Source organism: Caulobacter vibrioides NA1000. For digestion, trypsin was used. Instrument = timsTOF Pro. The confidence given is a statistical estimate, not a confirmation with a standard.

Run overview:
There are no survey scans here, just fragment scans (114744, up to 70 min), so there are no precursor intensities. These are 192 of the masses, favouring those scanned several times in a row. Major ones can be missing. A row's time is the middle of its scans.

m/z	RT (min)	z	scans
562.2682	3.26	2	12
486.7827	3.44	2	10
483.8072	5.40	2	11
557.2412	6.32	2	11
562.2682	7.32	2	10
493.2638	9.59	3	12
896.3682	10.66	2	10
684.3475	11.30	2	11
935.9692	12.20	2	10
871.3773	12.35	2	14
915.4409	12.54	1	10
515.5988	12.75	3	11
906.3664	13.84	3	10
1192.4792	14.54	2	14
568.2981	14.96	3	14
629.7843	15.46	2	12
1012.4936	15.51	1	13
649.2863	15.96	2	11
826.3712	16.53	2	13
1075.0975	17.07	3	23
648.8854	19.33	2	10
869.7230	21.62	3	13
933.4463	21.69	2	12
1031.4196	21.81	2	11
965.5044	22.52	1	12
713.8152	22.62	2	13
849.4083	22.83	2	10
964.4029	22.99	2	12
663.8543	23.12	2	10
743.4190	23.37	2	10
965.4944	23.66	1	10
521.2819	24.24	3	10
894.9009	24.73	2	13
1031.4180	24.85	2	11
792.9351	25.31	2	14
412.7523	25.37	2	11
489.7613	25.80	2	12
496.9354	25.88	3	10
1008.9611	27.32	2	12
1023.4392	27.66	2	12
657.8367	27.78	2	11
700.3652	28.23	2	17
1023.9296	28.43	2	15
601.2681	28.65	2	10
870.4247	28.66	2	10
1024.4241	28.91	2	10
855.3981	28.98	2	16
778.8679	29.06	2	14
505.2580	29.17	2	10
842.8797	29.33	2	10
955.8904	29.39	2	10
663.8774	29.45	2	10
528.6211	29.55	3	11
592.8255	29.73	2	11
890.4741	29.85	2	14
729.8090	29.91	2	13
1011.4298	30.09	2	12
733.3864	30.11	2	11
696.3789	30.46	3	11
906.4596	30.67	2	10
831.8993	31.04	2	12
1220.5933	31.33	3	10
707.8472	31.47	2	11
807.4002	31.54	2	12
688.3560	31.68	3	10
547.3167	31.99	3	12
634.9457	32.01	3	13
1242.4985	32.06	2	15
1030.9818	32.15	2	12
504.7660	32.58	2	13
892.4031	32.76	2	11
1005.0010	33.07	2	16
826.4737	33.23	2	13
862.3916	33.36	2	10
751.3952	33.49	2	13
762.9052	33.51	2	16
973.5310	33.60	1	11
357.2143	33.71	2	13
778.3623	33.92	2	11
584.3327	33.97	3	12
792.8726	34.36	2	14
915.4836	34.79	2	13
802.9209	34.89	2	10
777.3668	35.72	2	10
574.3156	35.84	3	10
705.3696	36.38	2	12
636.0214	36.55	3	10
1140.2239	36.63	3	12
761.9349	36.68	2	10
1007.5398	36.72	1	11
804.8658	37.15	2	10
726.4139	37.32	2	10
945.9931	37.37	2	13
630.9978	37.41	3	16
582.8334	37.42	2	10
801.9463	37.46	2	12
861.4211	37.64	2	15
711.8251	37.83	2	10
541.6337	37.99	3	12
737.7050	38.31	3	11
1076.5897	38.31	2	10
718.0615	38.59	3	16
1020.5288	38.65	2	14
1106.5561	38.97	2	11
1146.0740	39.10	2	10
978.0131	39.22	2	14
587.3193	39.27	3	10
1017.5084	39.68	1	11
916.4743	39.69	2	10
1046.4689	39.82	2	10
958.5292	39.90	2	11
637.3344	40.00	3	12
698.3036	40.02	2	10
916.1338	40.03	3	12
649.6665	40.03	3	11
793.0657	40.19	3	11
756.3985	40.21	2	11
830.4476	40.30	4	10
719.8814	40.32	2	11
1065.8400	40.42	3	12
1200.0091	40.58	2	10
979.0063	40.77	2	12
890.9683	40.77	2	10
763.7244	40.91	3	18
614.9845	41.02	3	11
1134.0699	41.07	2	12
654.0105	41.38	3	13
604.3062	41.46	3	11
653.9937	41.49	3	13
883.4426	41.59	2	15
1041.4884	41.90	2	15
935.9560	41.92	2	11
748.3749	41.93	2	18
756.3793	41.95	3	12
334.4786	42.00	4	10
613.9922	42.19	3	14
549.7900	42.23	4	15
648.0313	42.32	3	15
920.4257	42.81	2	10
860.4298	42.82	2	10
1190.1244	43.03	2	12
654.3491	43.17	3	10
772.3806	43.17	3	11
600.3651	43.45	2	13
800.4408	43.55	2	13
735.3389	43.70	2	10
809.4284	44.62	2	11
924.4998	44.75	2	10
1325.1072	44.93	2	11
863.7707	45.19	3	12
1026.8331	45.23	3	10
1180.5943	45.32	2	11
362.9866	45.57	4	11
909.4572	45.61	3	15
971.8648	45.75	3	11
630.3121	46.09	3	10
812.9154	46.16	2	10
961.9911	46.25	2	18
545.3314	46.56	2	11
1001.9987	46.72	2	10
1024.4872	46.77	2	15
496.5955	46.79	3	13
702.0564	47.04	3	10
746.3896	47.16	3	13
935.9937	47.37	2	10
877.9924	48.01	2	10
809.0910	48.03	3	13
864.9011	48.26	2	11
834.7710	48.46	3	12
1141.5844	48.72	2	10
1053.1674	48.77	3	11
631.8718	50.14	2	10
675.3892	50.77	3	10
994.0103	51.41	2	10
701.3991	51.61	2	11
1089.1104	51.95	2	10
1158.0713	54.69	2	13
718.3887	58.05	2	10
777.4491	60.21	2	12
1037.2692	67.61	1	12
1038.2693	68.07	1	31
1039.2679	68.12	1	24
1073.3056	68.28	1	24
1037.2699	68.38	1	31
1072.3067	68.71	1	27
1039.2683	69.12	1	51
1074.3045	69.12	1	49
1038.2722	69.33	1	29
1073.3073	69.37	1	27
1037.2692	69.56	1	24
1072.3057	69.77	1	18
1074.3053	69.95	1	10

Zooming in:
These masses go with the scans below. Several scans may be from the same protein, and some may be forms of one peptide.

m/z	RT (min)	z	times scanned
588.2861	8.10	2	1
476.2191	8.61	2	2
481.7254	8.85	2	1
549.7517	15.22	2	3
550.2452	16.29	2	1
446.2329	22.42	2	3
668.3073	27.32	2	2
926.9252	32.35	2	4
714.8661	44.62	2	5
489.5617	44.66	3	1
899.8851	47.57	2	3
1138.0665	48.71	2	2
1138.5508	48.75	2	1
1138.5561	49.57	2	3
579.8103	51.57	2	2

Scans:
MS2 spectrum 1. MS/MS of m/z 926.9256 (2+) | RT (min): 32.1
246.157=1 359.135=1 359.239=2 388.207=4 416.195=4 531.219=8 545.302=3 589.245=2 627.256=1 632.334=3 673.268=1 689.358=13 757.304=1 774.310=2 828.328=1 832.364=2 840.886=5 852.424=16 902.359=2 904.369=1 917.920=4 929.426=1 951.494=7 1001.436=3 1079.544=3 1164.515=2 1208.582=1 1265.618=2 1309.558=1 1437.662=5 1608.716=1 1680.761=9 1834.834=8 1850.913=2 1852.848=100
Matched peaks: 246.157 [y2], 359.239 [y3], 545.302 [y5], 632.334 [y6], 689.358 [y7], 852.424 [y8], 951.494 [y9], 1079.544 [y10], 1208.582 [y11], 1265.618 [y12], 1437.662 [y14], 1680.761 [y16], 840.886 [y16²⁺], 416.195 [b4], 531.219 [b5], 774.310 [b8], 902.359 [b9], 1001.436 [b10], 1164.515 [b11], 832.364 [y16-NH3²⁺], 627.256 [b7-H2O], 917.920 [precursor-H2O²⁺], 1852.848 [precursor], 359.135 [internal GWD]
Interpretation: TAGWDGGEQVYGSADIAR - very high, 99%
From: TonB-dependent receptor (CCNA_03023, A0A0H3CAJ6)

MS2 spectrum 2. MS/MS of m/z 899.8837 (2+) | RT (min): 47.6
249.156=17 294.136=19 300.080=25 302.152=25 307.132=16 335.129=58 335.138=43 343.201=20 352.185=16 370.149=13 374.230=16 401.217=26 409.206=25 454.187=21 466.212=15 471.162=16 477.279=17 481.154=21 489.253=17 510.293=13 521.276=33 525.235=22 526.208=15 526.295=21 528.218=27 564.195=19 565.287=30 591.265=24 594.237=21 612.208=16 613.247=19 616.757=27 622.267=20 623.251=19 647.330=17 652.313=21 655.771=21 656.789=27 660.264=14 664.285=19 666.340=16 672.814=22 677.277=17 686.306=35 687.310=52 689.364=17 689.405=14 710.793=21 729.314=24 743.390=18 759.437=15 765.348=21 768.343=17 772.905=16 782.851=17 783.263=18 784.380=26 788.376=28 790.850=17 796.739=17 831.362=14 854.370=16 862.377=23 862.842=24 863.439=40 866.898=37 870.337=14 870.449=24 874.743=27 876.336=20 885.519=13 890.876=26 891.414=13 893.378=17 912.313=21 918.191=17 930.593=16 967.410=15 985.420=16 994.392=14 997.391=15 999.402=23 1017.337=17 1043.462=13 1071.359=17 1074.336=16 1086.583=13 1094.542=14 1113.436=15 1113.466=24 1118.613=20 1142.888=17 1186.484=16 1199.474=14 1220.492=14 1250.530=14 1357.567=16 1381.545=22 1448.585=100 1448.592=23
Matched peaks: 352.185 [y3], 409.206 [y4], 686.306 [y6], 302.152 [b3], 401.217 [b4], 1113.466 [b10], 1381.545 [y12-NH3], 994.392 [b9-H2O], 890.876 [precursor-H2O²⁺]
Interpretation: GFPVYSDDMTYNGLYG - low, 55%; or anything else - low, 45%
From: TonB-dependent receptor (CCNA_03023, A0A0H3CAJ6), if the peptide is right

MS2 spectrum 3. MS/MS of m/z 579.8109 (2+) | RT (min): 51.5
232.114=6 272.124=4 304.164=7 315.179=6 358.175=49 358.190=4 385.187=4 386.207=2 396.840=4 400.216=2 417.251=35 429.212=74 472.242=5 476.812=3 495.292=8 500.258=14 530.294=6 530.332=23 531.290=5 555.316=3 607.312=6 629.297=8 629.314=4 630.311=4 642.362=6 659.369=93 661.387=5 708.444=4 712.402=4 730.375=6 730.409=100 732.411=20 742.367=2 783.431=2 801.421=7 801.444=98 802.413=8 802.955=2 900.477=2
Matched peaks: 304.164 [y2], 417.251 [y3], 530.332 [y4], 659.369 [y5], 730.409 [y6], 801.444 [y7], 358.175 [b3], 429.212 [b4], 500.258 [b5], 629.297 [b6], 742.367 [b7], 400.216 [y3-NH3], 712.402 [y6-H2O], 783.431 [y7-H2O], 272.124 [internal AAE]
Interpretation: [-17.0265]-QFVAAELIER - very high, 99%
From: TonB-dependent receptor (CCNA_03023, A0A0H3CAJ6)

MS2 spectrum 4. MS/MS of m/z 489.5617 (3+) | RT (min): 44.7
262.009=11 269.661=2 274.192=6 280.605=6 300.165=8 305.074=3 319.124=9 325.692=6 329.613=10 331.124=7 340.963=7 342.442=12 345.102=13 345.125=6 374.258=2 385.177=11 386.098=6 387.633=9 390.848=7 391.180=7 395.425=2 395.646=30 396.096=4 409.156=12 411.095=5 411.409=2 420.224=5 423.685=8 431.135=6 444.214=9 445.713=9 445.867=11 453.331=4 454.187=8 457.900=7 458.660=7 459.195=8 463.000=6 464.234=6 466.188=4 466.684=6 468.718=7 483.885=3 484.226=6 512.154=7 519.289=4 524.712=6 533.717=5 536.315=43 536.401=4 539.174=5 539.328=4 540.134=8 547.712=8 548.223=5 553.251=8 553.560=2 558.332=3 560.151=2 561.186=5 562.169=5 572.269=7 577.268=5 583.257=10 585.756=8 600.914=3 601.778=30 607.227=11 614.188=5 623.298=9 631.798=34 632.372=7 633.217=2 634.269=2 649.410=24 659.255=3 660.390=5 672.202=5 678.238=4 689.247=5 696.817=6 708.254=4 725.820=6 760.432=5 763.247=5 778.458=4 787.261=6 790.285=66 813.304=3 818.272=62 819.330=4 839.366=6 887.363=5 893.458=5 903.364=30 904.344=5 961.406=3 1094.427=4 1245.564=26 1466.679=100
Matched peaks: none made
Interpretation: unknown

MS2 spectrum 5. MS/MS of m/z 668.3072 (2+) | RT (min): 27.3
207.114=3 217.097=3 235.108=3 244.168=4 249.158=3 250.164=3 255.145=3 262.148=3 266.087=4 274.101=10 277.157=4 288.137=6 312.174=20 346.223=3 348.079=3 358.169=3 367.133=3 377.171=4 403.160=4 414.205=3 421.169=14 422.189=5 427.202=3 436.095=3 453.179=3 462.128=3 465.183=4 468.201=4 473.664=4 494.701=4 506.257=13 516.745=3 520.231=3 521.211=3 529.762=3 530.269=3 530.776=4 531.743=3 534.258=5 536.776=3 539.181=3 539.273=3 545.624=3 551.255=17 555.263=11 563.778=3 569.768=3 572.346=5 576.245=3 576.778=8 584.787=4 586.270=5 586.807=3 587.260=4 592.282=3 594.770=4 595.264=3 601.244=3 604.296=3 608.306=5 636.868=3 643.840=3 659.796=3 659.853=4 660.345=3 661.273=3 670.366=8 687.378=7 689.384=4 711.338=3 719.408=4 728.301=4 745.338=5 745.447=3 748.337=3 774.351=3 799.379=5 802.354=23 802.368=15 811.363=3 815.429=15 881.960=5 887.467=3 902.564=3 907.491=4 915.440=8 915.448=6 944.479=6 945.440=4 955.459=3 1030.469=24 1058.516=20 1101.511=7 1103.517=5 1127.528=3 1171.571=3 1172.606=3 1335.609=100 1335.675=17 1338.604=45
Matched peaks: 312.174 [y2], 427.202 [y3], 555.263 [y4], 745.338 [y5], 802.354 [y6], 915.440 [y7], 1030.469 [y8], 1101.511 [y9], 551.255 [y9²⁺], 594.770 [y10²⁺], 235.108 [b2], 421.169 [b4], 534.258 [b5], 728.301 [y5-NH3], 217.097 [b2-H2O], 288.137 [b3-H2O], 403.160 [b4-H2O], 207.114 [a2], 506.257 [a5], 659.796 [precursor-NH3²⁺], 1335.609 [precursor], 274.101 [internal SAD]
Interpretation: FSADLGW[+3.9949]QDHR - high, 90%
From: TonB-dependent receptor (CCNA_03023, A0A0H3CAJ6)

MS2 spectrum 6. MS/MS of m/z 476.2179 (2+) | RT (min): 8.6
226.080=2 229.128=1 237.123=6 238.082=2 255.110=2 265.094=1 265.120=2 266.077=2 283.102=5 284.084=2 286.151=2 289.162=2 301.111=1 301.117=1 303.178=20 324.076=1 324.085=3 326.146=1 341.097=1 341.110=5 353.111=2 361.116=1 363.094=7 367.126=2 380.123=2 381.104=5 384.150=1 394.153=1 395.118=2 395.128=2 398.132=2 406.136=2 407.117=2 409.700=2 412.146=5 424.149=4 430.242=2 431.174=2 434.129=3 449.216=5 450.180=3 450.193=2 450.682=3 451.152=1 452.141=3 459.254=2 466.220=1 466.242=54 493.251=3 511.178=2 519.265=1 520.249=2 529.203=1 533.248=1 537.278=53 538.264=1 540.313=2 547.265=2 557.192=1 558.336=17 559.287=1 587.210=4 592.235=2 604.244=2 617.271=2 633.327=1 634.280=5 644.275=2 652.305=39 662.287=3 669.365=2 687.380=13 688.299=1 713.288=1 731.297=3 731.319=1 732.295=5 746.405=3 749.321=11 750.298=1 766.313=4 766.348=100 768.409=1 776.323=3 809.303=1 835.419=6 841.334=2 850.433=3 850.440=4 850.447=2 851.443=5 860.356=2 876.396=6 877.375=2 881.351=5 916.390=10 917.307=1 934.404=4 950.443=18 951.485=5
Matched peaks: 303.178 [y3], 466.242 [y4], 537.278 [y5], 652.305 [y6], 766.348 [y7], 229.128 [y2-NH3], 286.151 [y3-NH3], 449.216 [y4-NH3], 520.249 [y5-NH3], 749.321 [y7-NH3], 876.396 [y8-H2O], 877.375 [y8-NH3], 283.102 [b3-NH3], 398.132 [b4-NH3], 301.117 [internal NDA]
Interpretation: GQNDAYGAR - very high, 99%
From: TonB-dependent receptor (CCNA_03023, A0A0H3CAJ6)

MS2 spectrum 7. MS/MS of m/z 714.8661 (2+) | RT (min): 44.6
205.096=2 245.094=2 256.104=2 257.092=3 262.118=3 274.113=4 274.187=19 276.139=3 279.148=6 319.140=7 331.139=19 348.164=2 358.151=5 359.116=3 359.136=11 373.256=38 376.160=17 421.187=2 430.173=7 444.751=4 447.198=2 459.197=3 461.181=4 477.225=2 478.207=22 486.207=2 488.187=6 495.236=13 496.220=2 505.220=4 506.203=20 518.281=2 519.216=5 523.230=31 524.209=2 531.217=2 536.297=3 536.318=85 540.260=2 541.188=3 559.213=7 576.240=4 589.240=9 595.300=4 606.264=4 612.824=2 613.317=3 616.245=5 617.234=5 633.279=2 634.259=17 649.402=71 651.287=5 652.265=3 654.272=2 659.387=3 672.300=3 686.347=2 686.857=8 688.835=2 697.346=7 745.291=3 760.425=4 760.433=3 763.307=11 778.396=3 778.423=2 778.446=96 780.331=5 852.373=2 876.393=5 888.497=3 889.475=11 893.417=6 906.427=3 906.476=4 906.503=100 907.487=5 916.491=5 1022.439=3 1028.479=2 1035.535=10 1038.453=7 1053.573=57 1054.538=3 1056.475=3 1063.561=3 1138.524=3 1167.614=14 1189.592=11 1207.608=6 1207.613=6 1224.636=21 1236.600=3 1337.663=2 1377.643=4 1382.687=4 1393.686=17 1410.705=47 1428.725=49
Matched peaks: 274.187 [y2], 373.256 [y3], 536.318 [y4], 649.402 [y5], 778.446 [y6], 906.503 [y7], 1053.573 [y8], 1167.614 [y9], 1224.636 [y10], 612.824 [y10²⁺], 205.096 [b2], 262.118 [b3], 376.160 [b4], 523.230 [b5], 651.287 [b6], 780.331 [b7], 893.417 [b8], 1056.475 [b9], 760.433 [y6-H2O], 888.497 [y7-H2O], 889.475 [y7-NH3], 444.751 [y7-H2O²⁺], 518.281 [y8-H2O²⁺], 1207.608 [y10-NH3], 358.151 [b4-H2O], 359.136 [b4-NH3], 505.220 [b5-H2O], 506.203 [b5-NH3], 633.279 [b6-H2O], 634.259 [b6-NH3], 763.307 [b7-NH3], 876.393 [b8-NH3], 1138.524 [b10-NH3], 1236.600 [b11-H2O], 348.164 [a4], 495.236 [a5], 1028.479 [a9], 1428.725 [precursor], 319.140 [internal FGN], 447.198 [internal GNFQ], 519.216 [internal NFQE]
Interpretation: GFGNFQELYVVR - very high, 99%
From: TonB-dependent receptor (CCNA_03023, A0A0H3CAJ6)

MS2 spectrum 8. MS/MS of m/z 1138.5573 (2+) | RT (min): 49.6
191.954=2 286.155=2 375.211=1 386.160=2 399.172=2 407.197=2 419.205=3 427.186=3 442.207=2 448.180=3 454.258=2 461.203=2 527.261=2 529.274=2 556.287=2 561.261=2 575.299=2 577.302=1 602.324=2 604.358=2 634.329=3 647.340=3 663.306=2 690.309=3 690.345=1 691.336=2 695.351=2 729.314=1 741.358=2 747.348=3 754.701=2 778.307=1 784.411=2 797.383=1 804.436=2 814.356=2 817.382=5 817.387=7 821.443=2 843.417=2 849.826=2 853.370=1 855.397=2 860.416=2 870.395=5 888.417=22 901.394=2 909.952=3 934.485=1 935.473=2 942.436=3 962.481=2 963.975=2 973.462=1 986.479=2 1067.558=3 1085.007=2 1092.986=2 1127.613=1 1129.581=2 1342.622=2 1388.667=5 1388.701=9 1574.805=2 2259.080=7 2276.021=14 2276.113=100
Matched peaks: 375.211 [y3], 602.324 [y5], 934.485 [y9], 1388.701 [y15], 817.382 [b9], 888.417 [b10], 1342.622 [b16], 843.417 [y19-NH3²⁺], 973.462 [y21-NH3²⁺], 556.287 [b6-H2O], 729.314 [b8-NH3], 870.395 [b10-H2O], 2276.113 [precursor]
Interpretation: GANAFLN[+0.9840]GAAPGGSGVGGAFNLMPK - low, 55%; or anything else - low, 45%
From: TonB-dependent receptor (CCNA_03023, A0A0H3CAJ6), if the peptide is right

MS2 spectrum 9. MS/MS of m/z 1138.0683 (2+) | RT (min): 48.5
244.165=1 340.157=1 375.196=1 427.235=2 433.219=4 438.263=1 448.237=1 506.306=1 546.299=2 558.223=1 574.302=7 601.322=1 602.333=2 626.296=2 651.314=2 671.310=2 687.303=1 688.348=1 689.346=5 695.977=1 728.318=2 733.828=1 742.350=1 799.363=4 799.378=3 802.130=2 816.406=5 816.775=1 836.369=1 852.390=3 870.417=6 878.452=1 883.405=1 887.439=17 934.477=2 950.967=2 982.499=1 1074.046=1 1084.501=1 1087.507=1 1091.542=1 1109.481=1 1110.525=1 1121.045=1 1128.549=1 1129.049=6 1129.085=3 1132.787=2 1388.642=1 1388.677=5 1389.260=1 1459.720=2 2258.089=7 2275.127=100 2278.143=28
Matched peaks: 244.165 [y2], 602.333 [y5], 934.477 [y9], 1388.677 [y15], 1459.720 [y16], 1074.046 [y23²⁺], 574.302 [b6], 688.348 [b7], 816.406 [b9], 887.439 [b10], 671.310 [b7-NH3], 799.378 [b9-NH3], 870.417 [b10-NH3], 1129.049 [precursor-H2O²⁺], 2275.127 [precursor]
Interpretation: GANAFLNGAAPGGSGVGGAFNLMPK - high, 90%
From: TonB-dependent receptor (CCNA_03023, A0A0H3CAJ6)

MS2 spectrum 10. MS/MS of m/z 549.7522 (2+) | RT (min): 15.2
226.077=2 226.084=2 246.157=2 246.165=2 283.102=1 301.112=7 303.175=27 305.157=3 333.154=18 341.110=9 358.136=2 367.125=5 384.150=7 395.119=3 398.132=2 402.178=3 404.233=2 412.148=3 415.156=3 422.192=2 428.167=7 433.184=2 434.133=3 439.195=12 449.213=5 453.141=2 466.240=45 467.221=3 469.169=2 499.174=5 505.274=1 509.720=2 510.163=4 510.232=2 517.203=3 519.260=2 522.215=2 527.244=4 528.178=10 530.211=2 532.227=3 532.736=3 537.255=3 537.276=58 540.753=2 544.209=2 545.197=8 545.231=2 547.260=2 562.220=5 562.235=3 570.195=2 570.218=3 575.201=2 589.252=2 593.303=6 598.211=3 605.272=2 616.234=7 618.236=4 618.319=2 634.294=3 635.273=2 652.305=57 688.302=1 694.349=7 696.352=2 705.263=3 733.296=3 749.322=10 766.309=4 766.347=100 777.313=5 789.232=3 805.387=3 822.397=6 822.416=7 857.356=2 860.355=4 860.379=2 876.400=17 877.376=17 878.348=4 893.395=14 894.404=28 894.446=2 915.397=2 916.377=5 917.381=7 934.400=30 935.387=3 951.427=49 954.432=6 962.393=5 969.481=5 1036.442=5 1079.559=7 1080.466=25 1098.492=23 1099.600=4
Relative to scan 6, the neutral mass is about 147.07 Da heavier. Recurring here: scan 6's y3, y4, y5, y6 and y7.
Matched peaks: 246.157 [y2], 303.175 [y3], 466.240 [y4], 537.276 [y5], 652.305 [y6], 766.347 [y7], 894.404 [y8], 951.427 [y9], 333.154 [b3], 562.220 [b5], 449.213 [y4-NH3], 634.294 [y6-H2O], 635.273 [y6-NH3], 749.322 [y7-NH3], 876.400 [y8-H2O], 877.376 [y8-NH3], 439.195 [y8-NH3²⁺], 934.400 [y9-NH3], 544.209 [b5-H2O], 545.197 [b5-NH3], 616.234 [b6-NH3], 305.157 [a3], 1098.492 [precursor], 301.112 [internal NDA], 358.136 [internal QND], 415.156 [internal GQND]
Interpretation: FGQNDAYGAR - very high, 99%
From: TonB-dependent receptor (CCNA_03023, A0A0H3CAJ6)
Looks chimeric with: KFQTGGGFAGK (2+, m/z 549.29): 505.274 [b4], 593.303 [y7], 694.349 [y8], 894.446 [b9], 969.481 [y10]

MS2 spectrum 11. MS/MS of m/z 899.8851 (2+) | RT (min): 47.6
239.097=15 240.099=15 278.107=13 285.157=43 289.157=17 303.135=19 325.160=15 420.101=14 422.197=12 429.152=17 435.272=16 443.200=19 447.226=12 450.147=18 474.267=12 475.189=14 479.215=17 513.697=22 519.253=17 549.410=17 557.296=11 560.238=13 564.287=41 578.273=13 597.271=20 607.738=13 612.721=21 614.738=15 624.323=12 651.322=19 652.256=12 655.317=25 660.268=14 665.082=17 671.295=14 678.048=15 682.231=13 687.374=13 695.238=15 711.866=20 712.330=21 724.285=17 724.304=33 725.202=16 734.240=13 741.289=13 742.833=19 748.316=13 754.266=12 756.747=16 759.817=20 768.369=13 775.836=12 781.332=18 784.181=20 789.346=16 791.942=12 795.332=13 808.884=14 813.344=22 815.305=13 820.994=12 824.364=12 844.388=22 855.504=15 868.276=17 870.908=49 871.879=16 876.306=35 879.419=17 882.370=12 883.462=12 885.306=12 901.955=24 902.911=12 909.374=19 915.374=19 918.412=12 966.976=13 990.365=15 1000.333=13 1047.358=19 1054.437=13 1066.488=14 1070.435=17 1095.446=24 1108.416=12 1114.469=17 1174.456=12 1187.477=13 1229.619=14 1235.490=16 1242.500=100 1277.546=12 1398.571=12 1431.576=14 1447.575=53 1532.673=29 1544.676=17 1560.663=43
Matched peaks: 918.412 [y8], 1235.490 [y11], 1398.571 [y12], 564.287 [b5], 651.322 [b6], 1447.575 [b13], 1560.663 [b14], 748.316 [b7-H2O], 1095.446 [b10-H2O]
Interpretation: GFPVYSDDMTYNGLYG - low, 55%; or anything else - low, 45%
From: TonB-dependent receptor (CCNA_03023, A0A0H3CAJ6), if the peptide is right

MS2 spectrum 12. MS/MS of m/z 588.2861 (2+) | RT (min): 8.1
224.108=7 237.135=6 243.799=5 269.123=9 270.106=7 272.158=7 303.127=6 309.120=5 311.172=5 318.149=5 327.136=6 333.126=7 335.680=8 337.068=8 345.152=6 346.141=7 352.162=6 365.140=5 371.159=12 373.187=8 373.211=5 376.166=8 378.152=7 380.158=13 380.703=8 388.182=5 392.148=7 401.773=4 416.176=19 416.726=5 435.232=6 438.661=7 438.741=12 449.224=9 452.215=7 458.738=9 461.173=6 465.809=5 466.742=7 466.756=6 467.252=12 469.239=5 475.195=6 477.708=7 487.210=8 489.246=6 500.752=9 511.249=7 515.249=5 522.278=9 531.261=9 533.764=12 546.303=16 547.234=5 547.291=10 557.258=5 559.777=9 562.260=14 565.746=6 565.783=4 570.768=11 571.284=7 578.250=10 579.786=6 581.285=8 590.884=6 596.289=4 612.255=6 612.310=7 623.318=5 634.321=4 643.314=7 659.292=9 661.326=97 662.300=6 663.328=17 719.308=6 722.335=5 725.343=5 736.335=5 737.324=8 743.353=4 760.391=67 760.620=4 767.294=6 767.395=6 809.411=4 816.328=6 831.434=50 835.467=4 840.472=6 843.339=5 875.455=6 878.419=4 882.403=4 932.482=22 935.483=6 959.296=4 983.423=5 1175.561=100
Matched peaks: 546.303 [y4], 661.326 [y5], 760.391 [y6], 380.703 [y6²⁺], 831.434 [y7], 932.482 [y8], 466.742 [y8²⁺], 531.261 [y9²⁺], 559.777 [y10²⁺], 416.176 [b5], 515.249 [b6], 816.328 [b9], 643.314 [y5-H2O], 327.136 [b4-H2O], 612.255 [b7-H2O], 388.182 [a5], 1175.561 [precursor], 272.158 [internal TAV]
Interpretation: GGETAVDGEK[+57.0215]R - moderate, 70%; or anything else - very low, 30%
From: TonB-dependent receptor (CCNA_03023, A0A0H3CAJ6), if the peptide is right

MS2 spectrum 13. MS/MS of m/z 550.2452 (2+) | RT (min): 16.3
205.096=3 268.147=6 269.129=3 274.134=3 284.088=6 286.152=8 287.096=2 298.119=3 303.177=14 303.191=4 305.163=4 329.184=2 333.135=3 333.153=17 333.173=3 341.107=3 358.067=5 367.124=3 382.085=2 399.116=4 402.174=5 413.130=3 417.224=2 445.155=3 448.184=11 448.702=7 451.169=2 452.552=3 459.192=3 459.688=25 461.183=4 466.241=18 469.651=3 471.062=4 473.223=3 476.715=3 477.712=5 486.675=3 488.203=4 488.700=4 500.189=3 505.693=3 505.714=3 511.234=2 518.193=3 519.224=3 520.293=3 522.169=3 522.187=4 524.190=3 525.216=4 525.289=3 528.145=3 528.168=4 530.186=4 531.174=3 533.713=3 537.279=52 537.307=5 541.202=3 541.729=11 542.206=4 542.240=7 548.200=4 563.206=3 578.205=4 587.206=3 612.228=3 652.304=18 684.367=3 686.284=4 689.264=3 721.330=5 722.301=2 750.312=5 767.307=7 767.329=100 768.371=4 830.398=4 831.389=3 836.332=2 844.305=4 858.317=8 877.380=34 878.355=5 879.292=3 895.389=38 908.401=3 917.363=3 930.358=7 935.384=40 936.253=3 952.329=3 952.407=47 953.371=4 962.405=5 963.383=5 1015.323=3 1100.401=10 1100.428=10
Compared with scan 10, this peptide measures about 0.99 Da heavier. Recurring here: scan 10's b3, y3, y4, y5 and y6. Moved by the same mass: scan 10's b5 to 563.206, y7 to 767.329, y8 to 895.389, y9 to 952.407.
Matched peaks: 303.177 [y3], 466.241 [y4], 537.279 [y5], 652.304 [y6], 767.329 [y7], 895.389 [y8], 952.407 [y9], 476.715 [y9²⁺], 205.096 [b2], 333.153 [b3], 448.184 [b4], 563.206 [b5], 286.152 [y3-NH3], 750.312 [y7-NH3], 877.380 [y8-H2O], 878.355 [y8-NH3], 935.384 [y9-NH3], 836.332 [b8-H2O], 305.163 [a3], 541.729 [precursor-NH3²⁺]
Interpretation: FGQN[+0.9840]DAYGAR - very high, 99%
From: TonB-dependent receptor (CCNA_03023, A0A0H3CAJ6)

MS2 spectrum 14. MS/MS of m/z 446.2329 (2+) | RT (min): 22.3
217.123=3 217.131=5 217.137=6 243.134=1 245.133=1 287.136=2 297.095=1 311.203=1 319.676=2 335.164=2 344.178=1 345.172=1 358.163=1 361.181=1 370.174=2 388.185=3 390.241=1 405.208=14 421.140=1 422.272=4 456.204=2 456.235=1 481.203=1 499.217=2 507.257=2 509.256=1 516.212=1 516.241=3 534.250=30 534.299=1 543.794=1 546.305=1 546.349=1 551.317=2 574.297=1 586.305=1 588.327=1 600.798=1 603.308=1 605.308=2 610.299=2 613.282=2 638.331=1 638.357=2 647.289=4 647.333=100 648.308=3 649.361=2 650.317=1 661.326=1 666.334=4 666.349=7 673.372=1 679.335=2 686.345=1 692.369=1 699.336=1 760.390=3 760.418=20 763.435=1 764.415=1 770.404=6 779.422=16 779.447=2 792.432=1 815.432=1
Matched peaks: 405.208 [y3], 534.250 [y4], 647.333 [y5], 760.418 [y6], 245.133 [b2], 287.136 [y2-NH3], 388.185 [y3-NH3], 516.241 [y4-H2O], 699.336 [b6-H2O], 217.137 [a2], 243.134 [internal LE], 344.178 [internal LET]
Interpretation: MILETER - high, 95%
From: Acetyltransferase, GNAT family (CCNA_01789, A0A0H3C8U3)

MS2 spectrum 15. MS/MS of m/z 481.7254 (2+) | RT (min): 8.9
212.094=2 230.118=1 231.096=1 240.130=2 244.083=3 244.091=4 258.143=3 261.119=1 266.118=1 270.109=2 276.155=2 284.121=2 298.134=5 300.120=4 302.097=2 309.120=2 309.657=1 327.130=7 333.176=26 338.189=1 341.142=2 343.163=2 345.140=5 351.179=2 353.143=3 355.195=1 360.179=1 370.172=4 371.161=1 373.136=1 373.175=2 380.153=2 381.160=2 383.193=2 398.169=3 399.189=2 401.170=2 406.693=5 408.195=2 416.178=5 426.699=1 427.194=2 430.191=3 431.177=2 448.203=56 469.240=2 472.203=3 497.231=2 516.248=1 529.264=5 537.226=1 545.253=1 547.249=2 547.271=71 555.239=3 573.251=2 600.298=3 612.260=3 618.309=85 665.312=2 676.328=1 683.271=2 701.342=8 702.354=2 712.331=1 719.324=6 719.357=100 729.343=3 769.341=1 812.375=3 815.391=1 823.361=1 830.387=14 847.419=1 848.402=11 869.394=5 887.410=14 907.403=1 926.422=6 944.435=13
Matched peaks: 276.155 [y2], 333.176 [y3], 448.203 [y4], 547.271 [y5], 618.309 [y6], 309.657 [y6²⁺], 719.357 [y7], 360.179 [y7²⁺], 848.402 [y8], 244.091 [b3], 345.140 [b4], 416.178 [b5], 258.143 [y2-H2O], 430.191 [y4-H2O], 431.177 [y4-NH3], 529.264 [y5-H2O], 600.298 [y6-H2O], 701.342 [y7-H2O], 351.179 [y7-H2O²⁺], 830.387 [y8-H2O], 887.410 [y9-H2O], 327.130 [b4-H2O], 398.169 [b5-H2O], 497.231 [b6-H2O], 612.260 [b7-H2O], 231.096 [internal ET], 302.097 [internal DGE], 343.163 [internal AVDG]
Interpretation: GGETAVDGEK - very high, 99%
From: TonB-dependent receptor (CCNA_03023, A0A0H3CAJ6)

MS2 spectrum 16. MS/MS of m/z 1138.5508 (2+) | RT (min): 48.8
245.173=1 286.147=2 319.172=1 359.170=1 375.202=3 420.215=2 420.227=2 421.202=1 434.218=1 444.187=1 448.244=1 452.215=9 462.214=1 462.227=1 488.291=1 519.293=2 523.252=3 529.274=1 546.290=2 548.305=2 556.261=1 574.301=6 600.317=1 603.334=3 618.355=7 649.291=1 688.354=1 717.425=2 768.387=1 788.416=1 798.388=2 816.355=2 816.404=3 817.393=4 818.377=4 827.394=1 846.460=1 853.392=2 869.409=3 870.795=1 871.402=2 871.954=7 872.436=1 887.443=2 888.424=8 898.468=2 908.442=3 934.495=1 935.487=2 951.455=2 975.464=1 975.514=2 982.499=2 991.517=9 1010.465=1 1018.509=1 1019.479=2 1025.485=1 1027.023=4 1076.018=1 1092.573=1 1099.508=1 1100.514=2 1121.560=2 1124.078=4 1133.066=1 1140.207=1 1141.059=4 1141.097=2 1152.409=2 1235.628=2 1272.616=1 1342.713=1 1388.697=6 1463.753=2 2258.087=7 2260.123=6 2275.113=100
Matched peaks: none made
Interpretation: unassigned

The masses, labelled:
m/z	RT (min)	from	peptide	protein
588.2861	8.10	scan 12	GGETAVDGEK[+57.0215]R (uncertain)	TonB-dependent receptor (A0A0H3CAJ6), if the peptide is right
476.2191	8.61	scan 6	GQNDAYGAR	TonB-dependent receptor (A0A0H3CAJ6)
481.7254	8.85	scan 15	GGETAVDGEK	TonB-dependent receptor (A0A0H3CAJ6)
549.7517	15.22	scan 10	FGQNDAYGAR	TonB-dependent receptor (A0A0H3CAJ6)
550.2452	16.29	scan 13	FGQN[+0.9840]DAYGAR	TonB-dependent receptor (A0A0H3CAJ6)
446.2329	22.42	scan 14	MILETER	Acetyltransferase, GNAT family (A0A0H3C8U3)
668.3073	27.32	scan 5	FSADLGW[+3.9949]QDHR	TonB-dependent receptor (A0A0H3CAJ6)
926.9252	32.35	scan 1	TAGWDGGEQVYGSADIAR	TonB-dependent receptor (A0A0H3CAJ6)
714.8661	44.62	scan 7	GFGNFQELYVVR	TonB-dependent receptor (A0A0H3CAJ6)
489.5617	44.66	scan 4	no label	-
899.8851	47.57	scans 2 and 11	GFPVYSDDMTYNGLYG (uncertain)	TonB-dependent receptor (A0A0H3CAJ6), if the peptide is right
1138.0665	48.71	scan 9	GANAFLNGAAPGGSGVGGAFNLMPK	TonB-dependent receptor (A0A0H3CAJ6)
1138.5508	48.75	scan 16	no label	-
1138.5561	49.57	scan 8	GANAFLN[+0.9840]GAAPGGSGVGGAFNLMPK (uncertain)	TonB-dependent receptor (A0A0H3CAJ6), if the peptide is right
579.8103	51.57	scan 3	[-17.0265]-QFVAAELIER	TonB-dependent receptor (A0A0H3CAJ6)

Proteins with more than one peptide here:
- Scans 1, 3, 5, 6, 7, 9, 10, 13 and 15: 8 peptides of TonB-dependent receptor (CCNA_03023, A0A0H3CAJ6). These scans cover residues 105-116, 137-146, 152-176, 187-204, 206-215, 222-231 and 250-260 of its 721 residues. Scans 2, 8, 11 and 12 may belong here too.